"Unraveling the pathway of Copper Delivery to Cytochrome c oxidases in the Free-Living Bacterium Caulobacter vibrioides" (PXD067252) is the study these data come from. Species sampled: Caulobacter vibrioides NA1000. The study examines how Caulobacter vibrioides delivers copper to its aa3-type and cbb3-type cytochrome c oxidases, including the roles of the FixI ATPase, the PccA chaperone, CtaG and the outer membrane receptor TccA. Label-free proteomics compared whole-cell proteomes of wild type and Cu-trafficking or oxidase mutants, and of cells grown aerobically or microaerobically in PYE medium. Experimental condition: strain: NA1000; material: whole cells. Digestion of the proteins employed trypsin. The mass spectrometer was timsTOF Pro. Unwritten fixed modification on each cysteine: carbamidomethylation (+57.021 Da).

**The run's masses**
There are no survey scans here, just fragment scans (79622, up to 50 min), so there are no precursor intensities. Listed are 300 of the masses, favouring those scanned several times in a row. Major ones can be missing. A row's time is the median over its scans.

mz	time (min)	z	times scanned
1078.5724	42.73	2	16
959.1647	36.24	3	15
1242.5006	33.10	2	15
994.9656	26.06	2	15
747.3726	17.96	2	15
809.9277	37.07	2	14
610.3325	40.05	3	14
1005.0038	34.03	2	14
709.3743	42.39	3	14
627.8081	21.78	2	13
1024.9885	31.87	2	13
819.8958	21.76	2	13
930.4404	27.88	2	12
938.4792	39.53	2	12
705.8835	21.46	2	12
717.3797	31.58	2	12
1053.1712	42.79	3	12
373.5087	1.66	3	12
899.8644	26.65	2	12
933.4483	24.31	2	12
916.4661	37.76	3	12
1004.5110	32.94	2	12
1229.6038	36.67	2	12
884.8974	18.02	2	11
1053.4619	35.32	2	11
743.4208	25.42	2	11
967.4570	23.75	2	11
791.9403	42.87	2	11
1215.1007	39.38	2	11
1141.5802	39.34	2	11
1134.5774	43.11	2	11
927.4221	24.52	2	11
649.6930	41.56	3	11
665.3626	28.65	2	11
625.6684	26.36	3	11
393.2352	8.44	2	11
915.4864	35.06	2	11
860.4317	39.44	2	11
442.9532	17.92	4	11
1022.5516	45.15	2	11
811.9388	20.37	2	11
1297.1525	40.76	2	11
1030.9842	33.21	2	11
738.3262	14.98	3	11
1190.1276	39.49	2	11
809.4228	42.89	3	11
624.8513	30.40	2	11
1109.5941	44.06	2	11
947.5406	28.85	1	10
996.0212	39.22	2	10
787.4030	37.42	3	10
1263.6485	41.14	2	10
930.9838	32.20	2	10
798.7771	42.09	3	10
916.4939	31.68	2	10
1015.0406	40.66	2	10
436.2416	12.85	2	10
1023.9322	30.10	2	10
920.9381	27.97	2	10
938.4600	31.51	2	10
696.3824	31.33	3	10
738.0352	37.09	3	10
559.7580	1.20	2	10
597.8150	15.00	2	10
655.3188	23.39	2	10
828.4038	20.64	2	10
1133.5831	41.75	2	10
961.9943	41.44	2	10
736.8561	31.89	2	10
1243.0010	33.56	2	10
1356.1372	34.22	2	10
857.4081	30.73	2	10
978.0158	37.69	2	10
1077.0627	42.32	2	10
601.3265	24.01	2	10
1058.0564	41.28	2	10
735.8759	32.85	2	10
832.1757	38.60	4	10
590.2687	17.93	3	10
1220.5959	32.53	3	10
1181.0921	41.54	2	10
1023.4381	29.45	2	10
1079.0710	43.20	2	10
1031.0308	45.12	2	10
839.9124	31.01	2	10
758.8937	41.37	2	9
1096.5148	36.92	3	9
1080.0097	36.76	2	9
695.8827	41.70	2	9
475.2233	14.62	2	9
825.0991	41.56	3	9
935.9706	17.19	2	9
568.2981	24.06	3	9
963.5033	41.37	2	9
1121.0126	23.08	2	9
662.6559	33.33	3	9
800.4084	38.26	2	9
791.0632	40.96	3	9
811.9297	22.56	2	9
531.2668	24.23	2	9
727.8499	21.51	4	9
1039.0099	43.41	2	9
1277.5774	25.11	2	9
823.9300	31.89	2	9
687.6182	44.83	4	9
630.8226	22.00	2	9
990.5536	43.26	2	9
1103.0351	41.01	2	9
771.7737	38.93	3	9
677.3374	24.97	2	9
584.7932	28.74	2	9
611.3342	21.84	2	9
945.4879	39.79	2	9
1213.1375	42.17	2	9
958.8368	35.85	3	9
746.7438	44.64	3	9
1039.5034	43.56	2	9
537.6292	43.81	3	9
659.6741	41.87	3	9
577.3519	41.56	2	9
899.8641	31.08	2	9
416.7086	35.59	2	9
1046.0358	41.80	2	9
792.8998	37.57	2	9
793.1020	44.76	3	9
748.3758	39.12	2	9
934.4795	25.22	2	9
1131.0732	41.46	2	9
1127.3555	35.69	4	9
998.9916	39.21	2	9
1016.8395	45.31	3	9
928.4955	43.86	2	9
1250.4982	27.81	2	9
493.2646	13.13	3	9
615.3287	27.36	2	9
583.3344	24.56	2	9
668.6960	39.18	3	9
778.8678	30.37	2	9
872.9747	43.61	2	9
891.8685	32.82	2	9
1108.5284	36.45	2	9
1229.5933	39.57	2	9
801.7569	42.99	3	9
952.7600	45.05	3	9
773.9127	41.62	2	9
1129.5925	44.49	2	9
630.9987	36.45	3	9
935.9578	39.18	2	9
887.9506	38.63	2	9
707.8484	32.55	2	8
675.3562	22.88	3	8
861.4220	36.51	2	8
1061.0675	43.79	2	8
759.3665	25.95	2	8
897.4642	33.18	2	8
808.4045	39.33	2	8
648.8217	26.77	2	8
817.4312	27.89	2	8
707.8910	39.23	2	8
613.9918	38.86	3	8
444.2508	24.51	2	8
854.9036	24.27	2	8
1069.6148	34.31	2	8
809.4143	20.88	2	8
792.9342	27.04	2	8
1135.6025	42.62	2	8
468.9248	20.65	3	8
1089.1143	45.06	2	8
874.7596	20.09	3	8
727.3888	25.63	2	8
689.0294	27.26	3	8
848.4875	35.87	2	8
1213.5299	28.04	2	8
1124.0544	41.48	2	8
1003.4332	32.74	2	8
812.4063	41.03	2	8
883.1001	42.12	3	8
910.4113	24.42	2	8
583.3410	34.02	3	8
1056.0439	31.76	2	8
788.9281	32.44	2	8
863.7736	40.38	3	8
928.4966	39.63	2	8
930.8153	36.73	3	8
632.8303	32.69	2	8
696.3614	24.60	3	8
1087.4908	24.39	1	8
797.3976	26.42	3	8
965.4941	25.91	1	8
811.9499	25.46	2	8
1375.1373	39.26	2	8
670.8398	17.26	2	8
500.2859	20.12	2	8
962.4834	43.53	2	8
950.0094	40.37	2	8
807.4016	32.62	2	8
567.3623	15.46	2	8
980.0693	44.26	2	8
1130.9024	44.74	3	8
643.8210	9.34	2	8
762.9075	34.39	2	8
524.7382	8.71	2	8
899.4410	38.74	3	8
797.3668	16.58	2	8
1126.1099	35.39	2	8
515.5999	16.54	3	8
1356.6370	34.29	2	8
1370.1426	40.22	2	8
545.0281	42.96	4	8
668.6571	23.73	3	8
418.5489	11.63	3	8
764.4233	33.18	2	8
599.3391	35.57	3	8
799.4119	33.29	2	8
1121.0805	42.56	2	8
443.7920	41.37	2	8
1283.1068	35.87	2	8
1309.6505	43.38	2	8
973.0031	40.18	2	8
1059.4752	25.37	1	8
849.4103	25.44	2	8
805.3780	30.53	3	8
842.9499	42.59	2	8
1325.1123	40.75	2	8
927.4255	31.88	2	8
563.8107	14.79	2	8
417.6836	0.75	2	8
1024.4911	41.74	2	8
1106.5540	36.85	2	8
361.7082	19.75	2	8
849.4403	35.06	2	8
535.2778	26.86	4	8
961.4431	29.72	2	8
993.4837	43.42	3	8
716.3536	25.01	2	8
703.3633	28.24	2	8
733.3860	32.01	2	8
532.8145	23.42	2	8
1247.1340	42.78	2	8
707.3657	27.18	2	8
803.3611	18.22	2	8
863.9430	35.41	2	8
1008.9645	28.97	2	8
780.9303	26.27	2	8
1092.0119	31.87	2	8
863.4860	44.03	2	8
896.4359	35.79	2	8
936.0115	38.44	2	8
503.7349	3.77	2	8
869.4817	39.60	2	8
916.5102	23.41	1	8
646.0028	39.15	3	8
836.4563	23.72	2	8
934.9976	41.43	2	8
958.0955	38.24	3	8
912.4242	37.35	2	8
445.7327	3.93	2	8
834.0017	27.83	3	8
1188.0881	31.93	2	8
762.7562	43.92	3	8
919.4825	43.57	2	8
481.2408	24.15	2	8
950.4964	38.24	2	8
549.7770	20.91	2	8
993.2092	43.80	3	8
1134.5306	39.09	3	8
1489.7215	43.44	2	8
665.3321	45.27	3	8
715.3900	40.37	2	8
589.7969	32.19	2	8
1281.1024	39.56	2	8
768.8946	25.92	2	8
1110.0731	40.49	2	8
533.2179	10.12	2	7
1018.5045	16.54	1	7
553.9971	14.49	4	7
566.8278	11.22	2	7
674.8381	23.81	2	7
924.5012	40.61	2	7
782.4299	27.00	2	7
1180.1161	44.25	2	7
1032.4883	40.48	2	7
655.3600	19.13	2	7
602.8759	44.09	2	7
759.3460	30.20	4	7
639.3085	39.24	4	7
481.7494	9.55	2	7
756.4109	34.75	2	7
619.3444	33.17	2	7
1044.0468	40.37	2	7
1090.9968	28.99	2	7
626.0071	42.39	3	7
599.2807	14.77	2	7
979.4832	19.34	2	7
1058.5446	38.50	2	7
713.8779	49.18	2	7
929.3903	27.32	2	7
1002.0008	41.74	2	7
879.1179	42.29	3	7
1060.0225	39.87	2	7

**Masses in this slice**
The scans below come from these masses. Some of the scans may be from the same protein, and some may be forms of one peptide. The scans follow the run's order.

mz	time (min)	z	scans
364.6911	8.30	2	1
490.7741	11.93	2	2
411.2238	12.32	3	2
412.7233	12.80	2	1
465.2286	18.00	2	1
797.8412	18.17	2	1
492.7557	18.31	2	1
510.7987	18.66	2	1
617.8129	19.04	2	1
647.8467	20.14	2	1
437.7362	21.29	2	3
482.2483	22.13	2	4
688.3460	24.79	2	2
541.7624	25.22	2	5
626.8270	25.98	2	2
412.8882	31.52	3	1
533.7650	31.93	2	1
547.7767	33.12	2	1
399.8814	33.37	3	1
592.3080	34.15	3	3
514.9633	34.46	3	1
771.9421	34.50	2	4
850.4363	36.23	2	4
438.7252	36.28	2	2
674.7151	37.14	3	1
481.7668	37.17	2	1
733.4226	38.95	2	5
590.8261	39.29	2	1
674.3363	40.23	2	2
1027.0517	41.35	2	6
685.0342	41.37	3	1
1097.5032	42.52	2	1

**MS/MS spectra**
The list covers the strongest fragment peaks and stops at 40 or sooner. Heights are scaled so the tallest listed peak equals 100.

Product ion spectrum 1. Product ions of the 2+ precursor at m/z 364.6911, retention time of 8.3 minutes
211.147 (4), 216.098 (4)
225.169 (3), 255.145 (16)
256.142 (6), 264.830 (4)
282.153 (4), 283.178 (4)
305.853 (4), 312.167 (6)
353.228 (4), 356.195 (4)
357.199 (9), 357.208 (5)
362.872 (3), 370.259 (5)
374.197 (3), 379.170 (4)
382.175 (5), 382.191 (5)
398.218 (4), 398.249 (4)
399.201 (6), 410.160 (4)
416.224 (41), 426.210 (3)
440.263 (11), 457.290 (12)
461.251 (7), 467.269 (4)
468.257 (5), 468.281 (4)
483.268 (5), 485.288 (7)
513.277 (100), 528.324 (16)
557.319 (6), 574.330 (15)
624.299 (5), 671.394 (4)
Sequences that fit:
1. SQPSGPR | 55%
Source protein: Single-stranded DNA-binding protein (ssb, Q9A894), if the peptide is right
Fragment ions: y4 (416.224), y5 (513.277), b2 (216.098), y2-NH3 (255.145), y3-NH3 (312.167), y4-H2O (398.218), y4-NH3 (399.201), y6-NH3 (624.299), b4-H2O (382.175)

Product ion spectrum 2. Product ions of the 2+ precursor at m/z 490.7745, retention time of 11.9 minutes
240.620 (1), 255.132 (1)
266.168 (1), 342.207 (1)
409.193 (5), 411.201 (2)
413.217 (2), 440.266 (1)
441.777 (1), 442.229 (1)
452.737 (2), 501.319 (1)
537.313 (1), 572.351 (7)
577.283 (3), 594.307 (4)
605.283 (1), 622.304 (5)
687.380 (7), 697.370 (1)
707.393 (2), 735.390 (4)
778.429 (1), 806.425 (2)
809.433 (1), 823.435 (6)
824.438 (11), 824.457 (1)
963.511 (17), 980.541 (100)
Sequences that fit:
1. RHDAAALAR | 99%
Source protein: Ubiquinone biosynthesis protein COQ9 (CCNA_03405, A0A0H3CD66)
Fragment ions: y5 (501.319), y6 (572.351), y7 (687.380), y8 (824.438), b3 (409.193), b4^2 (240.620), b6 (622.304), b7 (735.390), b8 (806.425), b6-NH3 (605.283), a2 (266.168), a6 (594.307), a7 (707.393), a8 (778.429), precursor (980.541)

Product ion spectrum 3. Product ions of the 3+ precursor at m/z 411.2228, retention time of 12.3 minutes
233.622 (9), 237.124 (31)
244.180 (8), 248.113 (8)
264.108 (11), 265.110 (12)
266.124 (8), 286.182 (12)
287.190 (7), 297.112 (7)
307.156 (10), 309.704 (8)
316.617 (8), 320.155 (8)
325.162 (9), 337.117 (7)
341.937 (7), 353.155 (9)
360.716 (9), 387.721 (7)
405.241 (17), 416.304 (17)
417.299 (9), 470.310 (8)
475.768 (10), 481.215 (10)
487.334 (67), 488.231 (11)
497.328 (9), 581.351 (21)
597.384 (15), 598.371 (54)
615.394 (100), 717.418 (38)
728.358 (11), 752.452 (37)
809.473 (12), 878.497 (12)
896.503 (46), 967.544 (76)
Sequences that fit:
1. TYASGHQALKR | 99%
Source protein: ABC transporter ATP-binding protein (CCNA_03483, A0A0H3CCD9)
Fragment ions: y4 (487.334), y5 (615.394), y6 (752.452), y7 (809.473), y7^2 (405.241), y8 (896.503), y9 (967.544), y4-NH3 (470.310), y5-NH3 (598.371), y8-H2O (878.497), a2 (237.124), int. HQ (266.124), int. ASGH (353.155)

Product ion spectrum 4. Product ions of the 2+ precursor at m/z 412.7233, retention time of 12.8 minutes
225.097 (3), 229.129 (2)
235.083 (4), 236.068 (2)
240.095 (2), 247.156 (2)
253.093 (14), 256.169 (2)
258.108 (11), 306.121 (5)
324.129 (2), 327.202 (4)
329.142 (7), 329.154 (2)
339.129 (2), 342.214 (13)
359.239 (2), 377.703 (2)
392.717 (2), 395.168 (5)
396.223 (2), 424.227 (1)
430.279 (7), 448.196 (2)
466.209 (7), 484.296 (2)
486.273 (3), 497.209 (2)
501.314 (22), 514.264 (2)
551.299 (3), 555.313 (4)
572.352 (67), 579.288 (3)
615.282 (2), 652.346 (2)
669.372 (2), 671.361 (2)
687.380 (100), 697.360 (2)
Relative to scan 2, the neutral mass is about 156.10 Da lighter. Shared peaks include scan 2's y5, y6 and y7. Moved by the same mass: scan 2's b3 to 253.093 (b2 here), b6 to 466.209 (b5 here), b7 to 579.288 (b6 here).
Sequences that fit:
1. HDAAALAR | 99%
Source protein: Ubiquinone biosynthesis protein COQ9 (CCNA_03405, A0A0H3CD66)
Fragment ions: y3 (359.239), y4 (430.279), y5 (501.314), y6 (572.352), y7 (687.380), b2 (253.093), b3 (324.129), b4 (395.168), b5 (466.209), b6 (579.288), y2-NH3 (229.129), y3-NH3 (342.214), y5-NH3 (484.296), y7-H2O (669.372), b2-H2O (235.083), b3-H2O (306.121), b5-H2O (448.196), a2 (225.097), int. DAA (258.108), int. AAAL (327.202)

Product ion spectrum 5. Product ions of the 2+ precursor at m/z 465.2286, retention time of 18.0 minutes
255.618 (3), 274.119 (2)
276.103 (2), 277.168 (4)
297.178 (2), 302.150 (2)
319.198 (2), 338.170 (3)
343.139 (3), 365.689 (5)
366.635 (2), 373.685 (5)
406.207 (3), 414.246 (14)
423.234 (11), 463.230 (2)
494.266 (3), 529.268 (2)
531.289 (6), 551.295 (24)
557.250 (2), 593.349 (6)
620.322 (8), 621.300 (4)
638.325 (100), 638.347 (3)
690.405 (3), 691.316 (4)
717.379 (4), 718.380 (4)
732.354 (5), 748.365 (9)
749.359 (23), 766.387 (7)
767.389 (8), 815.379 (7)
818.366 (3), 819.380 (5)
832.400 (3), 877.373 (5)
Sequences that fit:
1. YQSGAFTR | 99%
Source protein: Iron-regulated outer membrane virulence protein (CCNA_01196, A0A0H3C8V7)
Fragment ions: y3 (423.234), y4 (494.266), y5 (551.295), y6 (638.325), y7 (766.387), y3-NH3 (406.207), y6-H2O (620.322), y6-NH3 (621.300), y7-H2O (748.365), y7-NH3 (749.359), b2-H2O (274.119)

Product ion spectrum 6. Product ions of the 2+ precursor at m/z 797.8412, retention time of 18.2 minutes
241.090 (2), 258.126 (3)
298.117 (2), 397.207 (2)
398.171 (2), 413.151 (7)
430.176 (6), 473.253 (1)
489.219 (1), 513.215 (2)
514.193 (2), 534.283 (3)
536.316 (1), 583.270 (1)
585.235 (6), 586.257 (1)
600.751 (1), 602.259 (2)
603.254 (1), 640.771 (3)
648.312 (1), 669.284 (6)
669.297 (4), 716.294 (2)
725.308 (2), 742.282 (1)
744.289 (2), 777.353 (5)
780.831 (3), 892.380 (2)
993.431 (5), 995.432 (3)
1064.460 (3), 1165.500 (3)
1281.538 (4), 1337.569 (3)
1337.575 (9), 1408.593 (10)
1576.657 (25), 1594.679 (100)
Sequences that fit:
1. WAGDTATDENHYSK | 99%
Source protein: Ubiquinone biosynthesis protein COQ9 (CCNA_03405, A0A0H3CD66)
Fragment ions: y3 (397.207), y5 (648.312), y6 (777.353), y7 (892.380), y8 (993.431), y9 (1064.460), y10 (1165.500), y10^2 (583.270), y11^2 (640.771), y12 (1337.569), y12^2 (669.284), y13 (1408.593), b2 (258.126), b4 (430.176), b6 (602.259), b5-H2O (513.215), precursor (1594.679)

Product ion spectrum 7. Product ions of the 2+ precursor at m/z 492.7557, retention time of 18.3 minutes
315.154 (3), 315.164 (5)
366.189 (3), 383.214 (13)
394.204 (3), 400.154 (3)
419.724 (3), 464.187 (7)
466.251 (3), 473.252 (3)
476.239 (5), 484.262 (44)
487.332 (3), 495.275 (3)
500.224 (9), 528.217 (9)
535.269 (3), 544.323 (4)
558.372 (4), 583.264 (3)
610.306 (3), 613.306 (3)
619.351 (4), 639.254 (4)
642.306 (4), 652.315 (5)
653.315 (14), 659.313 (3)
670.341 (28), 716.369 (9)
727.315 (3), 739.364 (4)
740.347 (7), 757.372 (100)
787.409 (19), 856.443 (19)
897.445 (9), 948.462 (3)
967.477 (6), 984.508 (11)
Sequences that fit:
1. GAVSWTHAR | 99%
Source protein: Iron-regulated outer membrane virulence protein (CCNA_01196, A0A0H3C8V7)
Fragment ions: y3 (383.214), y4 (484.262), y5 (670.341), y6 (757.372), y7 (856.443), b4 (315.164), y3-NH3 (366.189), y4-H2O (466.251), y5-NH3 (653.315), y6-NH3 (740.347)

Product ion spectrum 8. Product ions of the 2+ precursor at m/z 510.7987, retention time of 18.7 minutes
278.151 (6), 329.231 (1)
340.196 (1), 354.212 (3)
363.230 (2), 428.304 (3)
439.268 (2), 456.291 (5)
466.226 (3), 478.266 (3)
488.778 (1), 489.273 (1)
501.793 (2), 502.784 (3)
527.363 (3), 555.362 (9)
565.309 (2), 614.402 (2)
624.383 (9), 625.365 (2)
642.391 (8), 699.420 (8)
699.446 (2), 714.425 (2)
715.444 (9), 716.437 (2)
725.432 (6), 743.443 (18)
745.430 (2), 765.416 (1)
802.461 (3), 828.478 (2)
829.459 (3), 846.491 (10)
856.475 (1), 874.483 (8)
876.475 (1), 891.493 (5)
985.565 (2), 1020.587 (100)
Sequences that fit:
1. RVTVVSTMK | 99%
Source protein: NYN domain protein (CCNA_01619, A0A0H3C8E5)
Fragment ions: y2 (278.151), y4 (466.226), y5 (565.309), y7 (765.416), b4 (456.291), b5 (555.362), b6 (642.391), b7 (743.443), b8 (874.483), y8-H2O (846.491), b3-NH3 (340.196), b4-NH3 (439.268), b6-H2O (624.383), b6-NH3 (625.365), b7-H2O (725.432), b8-H2O (856.475), a3 (329.231), a5 (527.363), a6 (614.402), a7 (715.444), precursor-H2O^2 (501.793), precursor (1020.587)

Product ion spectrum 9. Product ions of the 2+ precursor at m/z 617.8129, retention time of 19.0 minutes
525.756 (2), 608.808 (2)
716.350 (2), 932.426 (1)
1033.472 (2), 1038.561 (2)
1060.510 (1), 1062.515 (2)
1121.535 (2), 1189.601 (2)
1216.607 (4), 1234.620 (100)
Sequences that fit:
1. IATSETWRDR | 90%
Source protein: Single-stranded DNA-binding protein (ssb, Q9A894)
Fragment ions: y8^2 (525.756), y9 (1121.535), b9 (1060.510), y5-NH3 (716.350), y7-NH3 (932.426), y8-NH3 (1033.472), precursor-H2O^2 (608.808), precursor (1234.620)

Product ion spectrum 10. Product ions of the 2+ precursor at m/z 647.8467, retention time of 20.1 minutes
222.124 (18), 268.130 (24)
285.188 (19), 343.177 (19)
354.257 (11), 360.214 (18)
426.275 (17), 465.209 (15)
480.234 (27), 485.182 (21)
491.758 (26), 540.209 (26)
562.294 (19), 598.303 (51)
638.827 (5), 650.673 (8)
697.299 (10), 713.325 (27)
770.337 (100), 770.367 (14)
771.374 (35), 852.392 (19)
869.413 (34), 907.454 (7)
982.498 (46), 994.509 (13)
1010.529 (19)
Sequences that fit:
1. AAAVLVGDGAHASR | 90%
Source protein: von Willebrand factor type A domain protein (CCNA_02918, A0A0H3CDF5)
Fragment ions: y6 (598.303), y7 (713.325), y8 (770.367), y9 (869.413), y10 (982.498), y10^2 (491.758), b5 (426.275), y9-NH3 (852.392)

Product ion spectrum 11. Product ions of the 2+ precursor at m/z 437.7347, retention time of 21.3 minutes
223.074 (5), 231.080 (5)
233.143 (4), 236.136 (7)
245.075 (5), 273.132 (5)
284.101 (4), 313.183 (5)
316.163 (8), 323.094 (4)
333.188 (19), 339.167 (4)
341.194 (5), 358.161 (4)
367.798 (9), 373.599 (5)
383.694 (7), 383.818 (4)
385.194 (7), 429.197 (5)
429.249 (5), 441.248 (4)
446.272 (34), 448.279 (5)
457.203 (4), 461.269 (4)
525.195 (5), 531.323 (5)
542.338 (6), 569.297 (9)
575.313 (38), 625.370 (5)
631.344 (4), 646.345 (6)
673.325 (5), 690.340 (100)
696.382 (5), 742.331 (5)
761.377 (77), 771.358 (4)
Sequences that fit:
1. LADEITGR | 99%
Source protein: LacI-family transcriptional regulator SucR (CCNA_01195, A0A0H3C7J3)
Fragment ions: y3 (333.188), y4 (446.272), y5 (575.313), y6 (690.340), y7 (761.377), b4 (429.197), y3-NH3 (316.163), y4-NH3 (429.249), int. DE (245.075), int. DEI (358.161)

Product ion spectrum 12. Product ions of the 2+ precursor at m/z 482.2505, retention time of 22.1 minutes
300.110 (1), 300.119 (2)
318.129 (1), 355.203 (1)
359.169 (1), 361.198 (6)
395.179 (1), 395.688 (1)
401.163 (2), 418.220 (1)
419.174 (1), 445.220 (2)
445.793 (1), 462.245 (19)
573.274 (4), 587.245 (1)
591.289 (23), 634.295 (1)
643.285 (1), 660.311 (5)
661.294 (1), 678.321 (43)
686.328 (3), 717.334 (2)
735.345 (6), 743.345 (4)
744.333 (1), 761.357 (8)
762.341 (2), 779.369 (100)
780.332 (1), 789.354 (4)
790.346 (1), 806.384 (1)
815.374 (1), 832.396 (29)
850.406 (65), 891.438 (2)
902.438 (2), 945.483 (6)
Sequences that fit:
1. IATSETWR | 99%
Source protein: Single-stranded DNA-binding protein (ssb, Q9A894)
Fragment ions: y2 (361.198), y3 (462.245), y4 (591.289), y5 (678.321), y6 (779.369), y7 (850.406), y3-NH3 (445.220), y4-H2O (573.274), y5-H2O (660.311), y5-NH3 (661.294), y6-H2O (761.357), y6-NH3 (762.341), y7-H2O (832.396), int. TSE-H2O (300.119), int. TSE (318.129), int. TSET (419.174)

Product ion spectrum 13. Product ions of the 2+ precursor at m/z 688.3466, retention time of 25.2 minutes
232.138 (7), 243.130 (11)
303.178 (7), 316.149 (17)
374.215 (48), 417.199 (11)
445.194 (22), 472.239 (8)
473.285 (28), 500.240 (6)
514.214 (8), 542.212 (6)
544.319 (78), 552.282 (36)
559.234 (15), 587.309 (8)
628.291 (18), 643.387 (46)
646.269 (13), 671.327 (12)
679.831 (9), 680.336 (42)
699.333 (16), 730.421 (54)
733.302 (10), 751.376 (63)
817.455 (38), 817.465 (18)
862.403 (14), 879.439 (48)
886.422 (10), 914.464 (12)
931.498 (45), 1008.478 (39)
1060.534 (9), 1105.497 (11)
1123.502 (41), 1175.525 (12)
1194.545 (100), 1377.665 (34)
Sequences that fit:
1. SDLENSSVAVAAGR | 99%
Source protein: Iron-regulated outer membrane virulence protein (CCNA_01196, A0A0H3C8V7)
Fragment ions: y2 (232.138), y3 (303.178), y4 (374.215), y5 (473.285), y6 (544.319), y7 (643.387), y8 (730.421), y9 (817.455), y10 (931.498), y11 (1060.534), y12^2 (587.309), b3 (316.149), b4 (445.194), b5 (559.234), b6 (646.269), b7 (733.302), y10-NH3 (914.464), b5-NH3 (542.212), a4 (417.199), precursor-NH3^2 (679.831)

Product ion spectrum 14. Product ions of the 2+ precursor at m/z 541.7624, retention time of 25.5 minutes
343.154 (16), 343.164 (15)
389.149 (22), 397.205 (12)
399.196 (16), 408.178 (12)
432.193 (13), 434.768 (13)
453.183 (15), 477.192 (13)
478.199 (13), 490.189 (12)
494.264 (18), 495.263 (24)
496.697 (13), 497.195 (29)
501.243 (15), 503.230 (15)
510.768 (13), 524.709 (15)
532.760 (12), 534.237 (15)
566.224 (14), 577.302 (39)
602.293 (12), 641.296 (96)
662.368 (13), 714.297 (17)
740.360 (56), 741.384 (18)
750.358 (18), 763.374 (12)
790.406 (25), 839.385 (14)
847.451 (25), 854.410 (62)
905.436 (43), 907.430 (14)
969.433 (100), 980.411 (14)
Sequences that fit:
1. IDNVM(+15.99)AFEK | 99%
Source protein: Ubiquinone biosynthesis protein COQ9 (CCNA_03405, A0A0H3CD66)
Fragment ions: y4 (494.264), y5 (641.296), y6 (740.360), y7 (854.410), y8 (969.433), b3 (343.164), y5-CH4SO (577.302), y7-CH4SO (790.406), y8-CH4SO (905.436), precursor-H2O^2 (532.760), int. NVM(+15.99)A (432.193)

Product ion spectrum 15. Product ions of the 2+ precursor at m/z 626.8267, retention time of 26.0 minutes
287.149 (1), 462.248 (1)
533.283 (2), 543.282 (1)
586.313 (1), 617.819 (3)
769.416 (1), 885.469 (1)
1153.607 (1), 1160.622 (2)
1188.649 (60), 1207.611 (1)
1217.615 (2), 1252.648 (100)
Sequences that fit:
1. FRGELTM(+15.99)LGGR | 60%
Source protein: Single-stranded DNA-binding protein (ssb, Q9A894), if the peptide is right
Fragment ions: b2-NH3 (287.149), precursor-H2O^2 (617.819), precursor (1252.648)

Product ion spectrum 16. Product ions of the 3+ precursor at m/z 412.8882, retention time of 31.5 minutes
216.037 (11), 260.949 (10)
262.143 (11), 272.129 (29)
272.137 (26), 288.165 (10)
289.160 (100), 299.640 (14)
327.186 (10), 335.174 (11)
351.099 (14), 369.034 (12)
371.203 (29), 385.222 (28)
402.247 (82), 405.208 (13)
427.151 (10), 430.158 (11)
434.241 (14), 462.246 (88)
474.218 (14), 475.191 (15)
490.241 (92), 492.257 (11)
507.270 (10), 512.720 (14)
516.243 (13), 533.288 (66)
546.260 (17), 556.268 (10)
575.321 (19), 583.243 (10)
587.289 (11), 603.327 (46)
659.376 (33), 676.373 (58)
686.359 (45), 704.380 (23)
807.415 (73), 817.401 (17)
Sequences that fit:
1. FRGELTMLGGR | 99%
Source protein: Single-stranded DNA-binding protein (ssb, Q9A894)
Fragment ions: y3 (289.160), y4 (402.247), y5 (533.288), b4 (490.241), b5 (603.327), b6 (704.380), y3-NH3 (272.137), y4-NH3 (385.222), b6-H2O (686.359), b7-H2O (817.401), a4 (462.246)

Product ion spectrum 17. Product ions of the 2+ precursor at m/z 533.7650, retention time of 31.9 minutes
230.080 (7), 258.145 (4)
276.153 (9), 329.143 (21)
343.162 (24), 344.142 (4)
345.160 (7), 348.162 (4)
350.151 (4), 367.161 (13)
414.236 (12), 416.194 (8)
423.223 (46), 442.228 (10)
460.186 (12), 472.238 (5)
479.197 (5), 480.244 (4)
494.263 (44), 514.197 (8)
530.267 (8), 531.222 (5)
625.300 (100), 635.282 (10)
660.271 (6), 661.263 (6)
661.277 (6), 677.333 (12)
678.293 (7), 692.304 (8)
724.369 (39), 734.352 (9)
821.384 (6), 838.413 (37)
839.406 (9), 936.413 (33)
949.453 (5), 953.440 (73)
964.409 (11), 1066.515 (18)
Compared with scan 14, the neutral mass is about 15.99 Da lighter. Shared peaks include that scan's b3 and y4. Moved by the same mass: scan 14's y5 to 625.300, y6 to 724.369, y7 to 838.413, y8 to 953.440.
Sequences that fit:
1. IDNVMAFEK | 99%
Source protein: Ubiquinone biosynthesis protein COQ9 (CCNA_03405, A0A0H3CD66)
Fragment ions: y2 (276.153), y3 (423.223), y4 (494.263), y5 (625.300), y6 (724.369), y7 (838.413), y8 (953.440), b3 (343.162), b4 (442.228), y2-H2O (258.145), y7-NH3 (821.384), y8-NH3 (936.413), a4 (414.236), int. DNV (329.143), int. NVM (345.160), int. MAF (350.151), int. NVMA (416.194), int. DNVM (460.186), int. MAFE (479.197)

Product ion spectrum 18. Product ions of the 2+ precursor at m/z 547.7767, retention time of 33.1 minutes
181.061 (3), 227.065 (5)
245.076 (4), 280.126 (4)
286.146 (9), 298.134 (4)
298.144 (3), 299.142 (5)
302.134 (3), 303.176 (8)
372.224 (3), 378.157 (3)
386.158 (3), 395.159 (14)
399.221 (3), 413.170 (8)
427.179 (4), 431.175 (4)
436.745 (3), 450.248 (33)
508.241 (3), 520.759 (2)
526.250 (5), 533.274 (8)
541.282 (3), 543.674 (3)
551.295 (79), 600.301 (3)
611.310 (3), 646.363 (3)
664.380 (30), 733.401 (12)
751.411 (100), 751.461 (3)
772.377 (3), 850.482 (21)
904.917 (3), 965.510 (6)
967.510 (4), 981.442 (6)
Sequences that fit:
1. EDVSLTFGAR | 99%
Source protein: Iron-regulated outer membrane virulence protein (CCNA_01196, A0A0H3C8V7)
Fragment ions: y3 (303.176), y4 (450.248), y5 (551.295), y6 (664.380), y7 (751.411), y8 (850.482), y9 (965.510), b2 (245.076), b4 (431.175), y6-H2O (646.363), y7-H2O (733.401), b2-H2O (227.065), b4-H2O (413.170), b5-H2O (526.250), int. DVS (302.134)

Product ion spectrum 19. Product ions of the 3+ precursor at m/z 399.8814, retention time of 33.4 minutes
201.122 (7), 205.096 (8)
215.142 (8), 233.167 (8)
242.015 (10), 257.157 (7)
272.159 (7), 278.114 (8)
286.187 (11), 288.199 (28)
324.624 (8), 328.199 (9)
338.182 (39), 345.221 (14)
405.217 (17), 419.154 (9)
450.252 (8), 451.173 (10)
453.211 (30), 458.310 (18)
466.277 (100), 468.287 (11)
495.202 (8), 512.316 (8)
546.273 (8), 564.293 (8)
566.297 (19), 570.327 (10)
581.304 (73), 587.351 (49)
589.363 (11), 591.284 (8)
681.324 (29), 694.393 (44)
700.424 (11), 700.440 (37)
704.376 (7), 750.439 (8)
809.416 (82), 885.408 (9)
Sequences that fit:
1. ALGFDIDYRK | 90%
Source protein: NYN domain protein (CCNA_01619, A0A0H3C8E5)
Fragment ions: y3 (466.277), y4 (581.304), y5 (694.393), y6 (809.416), y6^2 (405.217), y2-NH3 (286.187), int. GF (205.096)

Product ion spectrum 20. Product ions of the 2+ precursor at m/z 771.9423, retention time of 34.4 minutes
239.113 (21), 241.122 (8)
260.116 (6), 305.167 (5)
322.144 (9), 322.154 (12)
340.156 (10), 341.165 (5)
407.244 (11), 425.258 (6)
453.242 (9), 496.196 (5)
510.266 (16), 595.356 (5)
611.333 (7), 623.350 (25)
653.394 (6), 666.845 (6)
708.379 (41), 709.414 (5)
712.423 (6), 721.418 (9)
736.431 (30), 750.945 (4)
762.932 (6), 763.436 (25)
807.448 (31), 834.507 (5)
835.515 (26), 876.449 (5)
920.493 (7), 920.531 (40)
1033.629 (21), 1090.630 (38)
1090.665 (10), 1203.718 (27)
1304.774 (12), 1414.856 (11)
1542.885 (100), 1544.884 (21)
Sequences that fit:
1. THTIGLIVPLGHER | 99%
Source protein: LacI-family transcriptional regulator SucR (CCNA_01195, A0A0H3C7J3)
Fragment ions: y5 (611.333), y6 (708.379), y7 (807.448), y8 (920.531), y9 (1033.629), y10 (1090.630), y11 (1203.718), y12 (1304.774), y13^2 (721.418), b2 (239.113), b3 (340.156), b4 (453.242), b5 (510.266), b6 (623.350), b7 (736.431), b8 (835.515), y13-H2O^2 (712.423), b3-H2O (322.154), a6 (595.356), precursor-H2O^2 (762.932), precursor-NH3^2 (763.436)

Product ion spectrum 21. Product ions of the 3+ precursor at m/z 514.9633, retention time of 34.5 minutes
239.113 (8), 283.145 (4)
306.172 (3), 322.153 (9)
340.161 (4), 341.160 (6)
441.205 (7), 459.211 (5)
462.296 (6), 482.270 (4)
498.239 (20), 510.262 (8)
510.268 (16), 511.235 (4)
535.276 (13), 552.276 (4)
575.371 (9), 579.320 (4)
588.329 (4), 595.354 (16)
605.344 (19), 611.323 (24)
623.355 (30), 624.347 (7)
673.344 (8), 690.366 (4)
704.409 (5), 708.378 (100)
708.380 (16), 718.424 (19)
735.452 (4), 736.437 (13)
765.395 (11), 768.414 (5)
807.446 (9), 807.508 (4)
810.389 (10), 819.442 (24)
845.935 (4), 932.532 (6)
Same neutral mass as scan 20, in a different charge state and at about the same time. The peaks in common include that scan's b2, b3, b5, b6, b7, y5, y6 and y7.
Sequences that fit:
1. THTIGLIVPLGHER | 99%
Source protein: LacI-family transcriptional regulator SucR (CCNA_01195, A0A0H3C7J3)
Fragment ions: y4 (498.239), y5 (611.323), y5^2 (306.172), y6 (708.378), y7 (807.446), b2 (239.113), b3 (340.161), b5 (510.268), b6 (623.355), b7 (736.437), y6-H2O (690.366), b3-H2O (322.153), b6-H2O (605.344), b7-H2O (718.424), a5 (482.270), a6 (595.354)

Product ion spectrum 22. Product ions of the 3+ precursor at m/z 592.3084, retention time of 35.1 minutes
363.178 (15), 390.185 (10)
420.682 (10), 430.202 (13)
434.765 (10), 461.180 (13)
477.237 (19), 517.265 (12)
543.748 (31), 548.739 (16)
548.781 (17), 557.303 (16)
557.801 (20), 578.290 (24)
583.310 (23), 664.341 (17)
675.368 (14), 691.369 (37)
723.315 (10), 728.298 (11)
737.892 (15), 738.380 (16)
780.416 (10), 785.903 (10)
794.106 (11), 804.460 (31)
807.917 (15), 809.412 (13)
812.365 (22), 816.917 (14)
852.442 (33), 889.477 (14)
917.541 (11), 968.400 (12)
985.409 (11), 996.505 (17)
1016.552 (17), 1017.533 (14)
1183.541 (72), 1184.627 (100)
Sequences that fit:
1. AAGTFGTDHLLLTASGSR | 99%
Source protein: Iron-regulated outer membrane virulence protein (CCNA_01196, A0A0H3C8V7)
Fragment ions: y5 (477.237), y6 (578.290), y7 (691.369), y8 (804.460), y9 (917.541), y13^2 (664.341), y14^2 (737.892), y16^2 (816.917), y17^2 (852.442), y16-H2O^2 (807.917), b5-H2O (430.202), b9-H2O^2 (420.682)

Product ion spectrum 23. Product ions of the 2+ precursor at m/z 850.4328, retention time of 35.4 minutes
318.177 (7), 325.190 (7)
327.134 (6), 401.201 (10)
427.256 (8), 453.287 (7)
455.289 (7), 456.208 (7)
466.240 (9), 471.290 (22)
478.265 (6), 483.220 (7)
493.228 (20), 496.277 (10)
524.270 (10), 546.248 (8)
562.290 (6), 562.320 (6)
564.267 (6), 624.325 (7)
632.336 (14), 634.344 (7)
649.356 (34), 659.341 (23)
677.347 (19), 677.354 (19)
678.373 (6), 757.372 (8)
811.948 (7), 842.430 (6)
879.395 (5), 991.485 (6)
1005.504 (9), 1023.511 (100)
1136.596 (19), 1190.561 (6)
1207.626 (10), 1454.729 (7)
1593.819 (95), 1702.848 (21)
Sequences that fit:
1. YSLEALPEPNDPQVK | 90%
Source protein: SOUL domain heme-binding protein (CCNA_02632, A0A0H3C9K4)
Fragment ions: y4 (471.290), y9 (1023.511), y10 (1136.596), y11 (1207.626), b4 (493.228), b5 (564.267), b6 (677.354), y9-H2O (1005.504), b5-H2O (546.248), b6-H2O (659.341), a6 (649.356), int. PQV (325.190), int. SLEA (401.201), int. LEAL (427.256)

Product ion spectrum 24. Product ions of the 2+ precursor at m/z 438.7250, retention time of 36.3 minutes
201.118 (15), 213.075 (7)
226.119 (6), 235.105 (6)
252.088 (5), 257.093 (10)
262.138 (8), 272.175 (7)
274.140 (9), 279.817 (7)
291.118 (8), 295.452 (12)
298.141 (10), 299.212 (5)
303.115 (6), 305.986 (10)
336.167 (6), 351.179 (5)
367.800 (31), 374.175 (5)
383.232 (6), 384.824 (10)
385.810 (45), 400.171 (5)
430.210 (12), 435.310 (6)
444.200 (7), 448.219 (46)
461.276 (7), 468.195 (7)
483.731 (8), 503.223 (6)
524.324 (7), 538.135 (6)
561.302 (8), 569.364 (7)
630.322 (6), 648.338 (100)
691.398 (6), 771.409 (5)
Sequences that fit:
1. DLSLWDK | 98%
Source protein: ABC transporter ATP-binding protein (CCNA_03483, A0A0H3CCD9)
Fragment ions: y2 (262.138), y3 (448.219), y4 (561.302), y5 (648.338), y5-H2O (630.322), b3-H2O (298.141), precursor-NH3^2 (430.210)

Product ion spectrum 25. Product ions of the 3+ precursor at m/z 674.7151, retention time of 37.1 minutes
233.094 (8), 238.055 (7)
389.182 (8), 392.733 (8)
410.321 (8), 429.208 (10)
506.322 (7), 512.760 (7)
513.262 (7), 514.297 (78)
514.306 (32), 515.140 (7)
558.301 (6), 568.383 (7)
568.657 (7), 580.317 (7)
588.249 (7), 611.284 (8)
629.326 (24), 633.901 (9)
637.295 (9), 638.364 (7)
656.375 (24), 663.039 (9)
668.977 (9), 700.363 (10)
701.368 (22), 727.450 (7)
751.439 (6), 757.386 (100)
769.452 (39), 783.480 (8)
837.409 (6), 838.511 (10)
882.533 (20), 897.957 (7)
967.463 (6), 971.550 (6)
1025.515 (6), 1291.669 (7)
Sequences that fit:
1. AGSVNKVILVGNLGADPEIR | 90%
Source protein: Single-stranded DNA-binding protein (ssb, Q9A894)
Fragment ions: y4 (514.297), y5 (629.326), y6 (700.363), y7 (757.386), b5 (429.208), b7 (656.375), b8 (769.452), b9 (882.533), y10-NH3^2 (512.760), b7-H2O (638.364), b8-H2O (751.439), y10-NH3^2 13C (513.262)

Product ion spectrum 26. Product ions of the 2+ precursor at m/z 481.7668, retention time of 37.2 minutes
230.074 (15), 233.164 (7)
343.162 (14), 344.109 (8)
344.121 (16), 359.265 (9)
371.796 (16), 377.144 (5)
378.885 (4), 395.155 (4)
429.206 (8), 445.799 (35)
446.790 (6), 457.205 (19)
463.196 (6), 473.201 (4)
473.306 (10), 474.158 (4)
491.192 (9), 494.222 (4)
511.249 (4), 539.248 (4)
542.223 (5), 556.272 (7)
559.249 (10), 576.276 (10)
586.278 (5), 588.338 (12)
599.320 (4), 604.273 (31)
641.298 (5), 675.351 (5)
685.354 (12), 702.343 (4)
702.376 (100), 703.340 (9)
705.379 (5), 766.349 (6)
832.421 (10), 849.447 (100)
Sequences that fit:
1. IFNDNLVK | 99%
Source protein: Single-stranded DNA-binding protein (ssb, Q9A894)
Fragment ions: y3 (359.265), y4 (473.306), y5 (588.338), y6 (702.376), y7 (849.447), b5 (604.273), y6-NH3 (685.354), y7-NH3 (832.421), b4-NH3 (473.201), a2 (233.164), a5 (576.276), int. DNL (343.162), int. NDN (344.121), int. FND (377.144), int. NDNL (457.205), int. FNDN (491.192)

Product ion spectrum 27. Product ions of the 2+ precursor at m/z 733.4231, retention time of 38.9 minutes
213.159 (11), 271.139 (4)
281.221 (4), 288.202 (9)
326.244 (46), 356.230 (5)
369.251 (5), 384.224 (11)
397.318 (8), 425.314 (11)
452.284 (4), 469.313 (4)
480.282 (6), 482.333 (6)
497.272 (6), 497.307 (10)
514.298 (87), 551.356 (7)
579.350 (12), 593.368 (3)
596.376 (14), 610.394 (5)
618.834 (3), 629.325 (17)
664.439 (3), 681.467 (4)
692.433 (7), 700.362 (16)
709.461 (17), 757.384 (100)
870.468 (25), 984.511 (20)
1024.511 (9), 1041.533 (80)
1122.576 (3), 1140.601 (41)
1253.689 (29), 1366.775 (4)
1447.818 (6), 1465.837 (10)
Compared with scan 25, the neutral mass is about 556.29 Da lighter. Recurring here: that scan's y4, y5, y6 and y7. Shifted by that mass: scan 25's b8 to 213.159 (b2 here), b9 to 326.244 (b3 here).
Sequences that fit:
1. VILVGNLGADPEIR | 99%
Source protein: Single-stranded DNA-binding protein (ssb, Q9A894)
Fragment ions: y2 (288.202), y4 (514.298), y5 (629.325), y6 (700.362), y7 (757.384), y8 (870.468), y9 (984.511), y10 (1041.533), y11 (1140.601), y12 (1253.689), y13 (1366.775), b2 (213.159), b3 (326.244), b4 (425.314), b5 (482.333), b6 (596.376), b7 (709.461), y4-NH3 (497.272), y10-NH3 (1024.511), y12-NH3^2 (618.834), b6-NH3 (579.350), b7-NH3 (692.433), a4 (397.318), a7 (681.467), precursor (1465.837), int. VGN (271.139), int. LVGN (384.224)

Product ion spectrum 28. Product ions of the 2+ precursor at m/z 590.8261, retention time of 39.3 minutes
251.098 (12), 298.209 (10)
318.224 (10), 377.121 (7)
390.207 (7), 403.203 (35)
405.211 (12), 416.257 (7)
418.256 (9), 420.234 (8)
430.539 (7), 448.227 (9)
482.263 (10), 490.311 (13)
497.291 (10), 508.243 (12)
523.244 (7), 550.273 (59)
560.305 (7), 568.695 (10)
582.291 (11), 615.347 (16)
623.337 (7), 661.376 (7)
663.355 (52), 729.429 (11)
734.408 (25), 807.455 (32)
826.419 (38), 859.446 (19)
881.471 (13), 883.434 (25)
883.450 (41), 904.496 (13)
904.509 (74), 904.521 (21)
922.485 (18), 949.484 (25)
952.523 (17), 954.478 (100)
Sequences that fit:
1. LLAGYIFGGNR | 99%
Source protein: SOUL domain heme-binding protein (CCNA_02632, A0A0H3C9K4)
Fragment ions: y4 (403.203), y5 (550.273), y6 (663.355), y7 (826.419), y8 (883.450), y9 (954.478), b3 (298.209), int. LAGY (405.211)

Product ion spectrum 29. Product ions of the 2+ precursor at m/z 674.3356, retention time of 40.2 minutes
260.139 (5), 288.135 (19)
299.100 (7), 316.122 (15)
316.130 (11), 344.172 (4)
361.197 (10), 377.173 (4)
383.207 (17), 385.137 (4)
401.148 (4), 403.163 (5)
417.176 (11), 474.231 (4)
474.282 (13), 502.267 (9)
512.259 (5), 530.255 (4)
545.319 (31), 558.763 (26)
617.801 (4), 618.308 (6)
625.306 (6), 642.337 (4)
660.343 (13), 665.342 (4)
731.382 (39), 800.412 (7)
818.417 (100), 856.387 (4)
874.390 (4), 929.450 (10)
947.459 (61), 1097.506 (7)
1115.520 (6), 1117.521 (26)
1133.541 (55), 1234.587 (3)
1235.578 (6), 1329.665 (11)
Sequences that fit:
1. LTWESADAIWR | 99%
Source protein: Ubiquinone biosynthesis protein COQ9 (CCNA_03405, A0A0H3CD66)
Fragment ions: y2 (361.197), y3 (474.282), y4 (545.319), y5 (660.343), y6 (731.382), y7 (818.417), y8 (947.459), y8^2 (474.231), y9 (1133.541), y10 (1234.587), y10^2 (617.801), b4 (530.255), b8 (874.390), y2-NH3 (344.172), y5-H2O (642.337), y7-H2O (800.412), y8-H2O (929.450), y9-H2O (1115.520), y9-NH3^2 (558.763), b3-H2O (383.207), b4-H2O (512.259), b8-H2O (856.387), a4 (502.267), precursor-H2O^2 (665.342), int. TW-CO (260.139), int. TW (288.135), int. WE (316.130), int. WES (403.163), int. TWE (417.176), y10^2 13C (618.308)

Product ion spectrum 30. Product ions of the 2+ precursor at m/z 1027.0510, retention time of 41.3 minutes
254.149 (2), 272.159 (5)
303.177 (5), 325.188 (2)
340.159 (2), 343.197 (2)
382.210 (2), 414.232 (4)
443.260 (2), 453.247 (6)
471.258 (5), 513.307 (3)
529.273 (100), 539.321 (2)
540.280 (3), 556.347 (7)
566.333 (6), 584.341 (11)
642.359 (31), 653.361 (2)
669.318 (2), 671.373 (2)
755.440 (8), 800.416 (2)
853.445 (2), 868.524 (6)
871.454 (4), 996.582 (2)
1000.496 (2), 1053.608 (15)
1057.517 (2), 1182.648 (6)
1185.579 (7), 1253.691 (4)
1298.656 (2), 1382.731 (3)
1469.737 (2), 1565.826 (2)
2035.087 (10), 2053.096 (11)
Sequences that fit:
1. ALSAAGLSEAEGQLLLPEGAR | 99%
Source protein: Ubiquinone biosynthesis protein COQ9 (CCNA_03405, A0A0H3CD66)
Fragment ions: y3 (303.177), y5 (529.273), y6 (642.359), y7 (755.440), y8 (868.524), y9 (996.582), y10 (1053.608), y11 (1182.648), y12 (1253.691), y13 (1382.731), b3 (272.159), b4 (343.197), b5 (414.232), b6 (471.258), b7 (584.341), b8 (671.373), b9 (800.416), b10 (871.454), b11 (1000.496), b12 (1057.517), b13 (1185.579), b14 (1298.656), y15-NH3 (1565.826), b3-H2O (254.149), b4-H2O (325.188), b6-H2O (453.247), b7-H2O (566.333), b8-H2O (653.361), b10-H2O (853.445), a6 (443.260), a7 (556.347), precursor (2053.096)

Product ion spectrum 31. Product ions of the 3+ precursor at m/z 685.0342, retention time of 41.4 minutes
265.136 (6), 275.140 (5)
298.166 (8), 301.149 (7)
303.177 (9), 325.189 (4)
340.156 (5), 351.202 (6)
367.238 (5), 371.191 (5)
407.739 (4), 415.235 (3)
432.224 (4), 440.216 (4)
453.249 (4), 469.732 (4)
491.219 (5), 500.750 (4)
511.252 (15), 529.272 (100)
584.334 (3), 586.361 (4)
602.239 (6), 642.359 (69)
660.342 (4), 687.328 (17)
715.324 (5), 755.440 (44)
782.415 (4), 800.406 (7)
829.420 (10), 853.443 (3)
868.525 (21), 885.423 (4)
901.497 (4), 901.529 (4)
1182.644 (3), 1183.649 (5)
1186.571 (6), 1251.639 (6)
Same neutral mass as scan 30, in a different charge state and at about the same time. The peaks in common include that scan's b7, b9, y3, y5, y6, y7, y8 and y11.
Sequences that fit:
1. ALSAAGLSEAEGQLLLPEGAR | 90%
Source protein: Ubiquinone biosynthesis protein COQ9 (CCNA_03405, A0A0H3CD66)
Fragment ions: y3 (303.177), y4 (432.224), y5 (529.272), y5^2 (265.136), y6 (642.359), y7 (755.440), y8 (868.525), y11 (1182.644), b7 (584.334), b9 (800.406), b4-H2O (325.189), b6-H2O (453.249), b9-H2O (782.415), b10-H2O (853.443), y11 13C (1183.649)

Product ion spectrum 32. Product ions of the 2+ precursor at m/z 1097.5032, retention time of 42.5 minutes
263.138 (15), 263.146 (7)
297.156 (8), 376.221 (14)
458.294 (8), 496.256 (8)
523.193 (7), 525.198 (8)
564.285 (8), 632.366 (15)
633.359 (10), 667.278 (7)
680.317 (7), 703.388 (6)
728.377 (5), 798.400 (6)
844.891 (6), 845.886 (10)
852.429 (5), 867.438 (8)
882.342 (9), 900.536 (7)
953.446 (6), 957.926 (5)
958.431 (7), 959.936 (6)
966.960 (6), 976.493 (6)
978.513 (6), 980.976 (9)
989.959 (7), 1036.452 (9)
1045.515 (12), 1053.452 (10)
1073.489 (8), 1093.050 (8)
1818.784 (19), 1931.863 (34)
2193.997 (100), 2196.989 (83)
Sequences that fit:
1. SQPSGPRESFSADLDDEIPF | 60%
Source protein: Single-stranded DNA-binding protein (ssb, Q9A894), if the peptide is right
Fragment ions: y2 (263.138), y3 (376.221), y18^2 (989.959), b10 (1073.489), b17 (1818.784), b18 (1931.863), b18-NH3^2 (957.926), precursor (2193.997), b18-NH3^2 13C (958.431)

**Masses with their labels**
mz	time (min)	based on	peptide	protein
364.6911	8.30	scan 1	SQPSGPR (uncertain)	ssb, if the peptide is right
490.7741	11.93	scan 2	RHDAAALAR	Ubiquinone biosynthesis protein COQ9 (A0A0H3CD66)
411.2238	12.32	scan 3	TYASGHQALKR	ABC transporter ATP-binding protein (A0A0H3CCD9)
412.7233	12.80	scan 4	HDAAALAR	Ubiquinone biosynthesis protein COQ9 (A0A0H3CD66)
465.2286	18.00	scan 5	YQSGAFTR	Iron-regulated outer membrane virulence protein (A0A0H3C8V7)
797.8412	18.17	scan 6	WAGDTATDENHYSK	Ubiquinone biosynthesis protein COQ9 (A0A0H3CD66)
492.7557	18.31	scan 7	GAVSWTHAR	Iron-regulated outer membrane virulence protein (A0A0H3C8V7)
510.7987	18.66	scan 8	RVTVVSTMK	NYN domain protein (A0A0H3C8E5)
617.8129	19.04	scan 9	IATSETWRDR	ssb
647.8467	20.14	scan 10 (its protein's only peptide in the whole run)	AAAVLVGDGAHASR	von Willebrand factor type A domain protein (A0A0H3CDF5) (rests on one peptide)
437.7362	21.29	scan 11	LADEITGR	LacI-family transcriptional regulator SucR (A0A0H3C7J3)
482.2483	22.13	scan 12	IATSETWR	ssb
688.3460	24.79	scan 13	SDLENSSVAVAAGR	Iron-regulated outer membrane virulence protein (A0A0H3C8V7)
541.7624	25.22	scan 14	IDNVM(+15.99)AFEK	Ubiquinone biosynthesis protein COQ9 (A0A0H3CD66)
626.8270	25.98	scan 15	FRGELTM(+15.99)LGGR (uncertain)	ssb, if the peptide is right
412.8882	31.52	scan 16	FRGELTMLGGR	ssb
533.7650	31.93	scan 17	IDNVMAFEK	Ubiquinone biosynthesis protein COQ9 (A0A0H3CD66)
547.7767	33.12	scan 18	EDVSLTFGAR	Iron-regulated outer membrane virulence protein (A0A0H3C8V7)
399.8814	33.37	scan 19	ALGFDIDYRK	NYN domain protein (A0A0H3C8E5)
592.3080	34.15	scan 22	AAGTFGTDHLLLTASGSR	Iron-regulated outer membrane virulence protein (A0A0H3C8V7)
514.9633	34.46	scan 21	THTIGLIVPLGHER	LacI-family transcriptional regulator SucR (A0A0H3C7J3)
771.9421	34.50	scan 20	THTIGLIVPLGHER	LacI-family transcriptional regulator SucR (A0A0H3C7J3)
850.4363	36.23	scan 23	YSLEALPEPNDPQVK	SOUL domain heme-binding protein (A0A0H3C9K4)
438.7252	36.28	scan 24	DLSLWDK	ABC transporter ATP-binding protein (A0A0H3CCD9)
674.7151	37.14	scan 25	AGSVNKVILVGNLGADPEIR	ssb
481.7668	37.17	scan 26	IFNDNLVK	ssb
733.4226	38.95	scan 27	VILVGNLGADPEIR	ssb
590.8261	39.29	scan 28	LLAGYIFGGNR	SOUL domain heme-binding protein (A0A0H3C9K4)
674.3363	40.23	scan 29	LTWESADAIWR	Ubiquinone biosynthesis protein COQ9 (A0A0H3CD66)
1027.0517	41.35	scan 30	ALSAAGLSEAEGQLLLPEGAR	Ubiquinone biosynthesis protein COQ9 (A0A0H3CD66)
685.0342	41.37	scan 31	ALSAAGLSEAEGQLLLPEGAR	Ubiquinone biosynthesis protein COQ9 (A0A0H3CD66)
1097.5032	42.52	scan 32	SQPSGPRESFSADLDDEIPF (uncertain)	ssb, if the peptide is right

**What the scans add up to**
- Scans 2, 4, 6, 14, 17, 29, 30 and 31: 6 peptides of Ubiquinone biosynthesis protein COQ9 (CCNA_03405, A0A0H3CD66). These scans cover residues 48-68, 77-85, 137-161 and 192-200 of its 225 residues.
- Scans 3 and 24: 2 peptides of ABC transporter ATP-binding protein (CCNA_03483, A0A0H3CCD9). These scans cover residues 19-29 and 127-133 of its 314 residues.
- Scans 5, 7, 13, 18 and 22: 5 peptides of Iron-regulated outer membrane virulence protein (CCNA_01196, A0A0H3C8V7). These scans cover residues 162-179, 263-276, 327-334, 356-365 and 536-544 of its 659 residues.
- Scans 8 and 19: 2 peptides of NYN domain protein (CCNA_01619, A0A0H3C8E5). These scans cover residues 24-33 and 137-145 of its 198 residues.
- Scans 9, 12, 16, 25, 26 and 27: 6 peptides of Single-stranded DNA-binding protein (ssb, Q9A894). These scans cover residues 2-21, 34-43, 59-66 and 107-117 of its 167 residues. Scans 1, 15 and 32 may belong here too.
- Scans 11, 20 and 21: 2 peptides of LacI-family transcriptional regulator SucR (CCNA_01195, A0A0H3C7J3). These scans cover residues 70-83 and 99-106 of its 341 residues.
- Scans 23 and 28: 2 peptides of SOUL domain heme-binding protein (CCNA_02632, A0A0H3C9K4). These scans cover residues 69-79 and 124-138 of its 208 residues.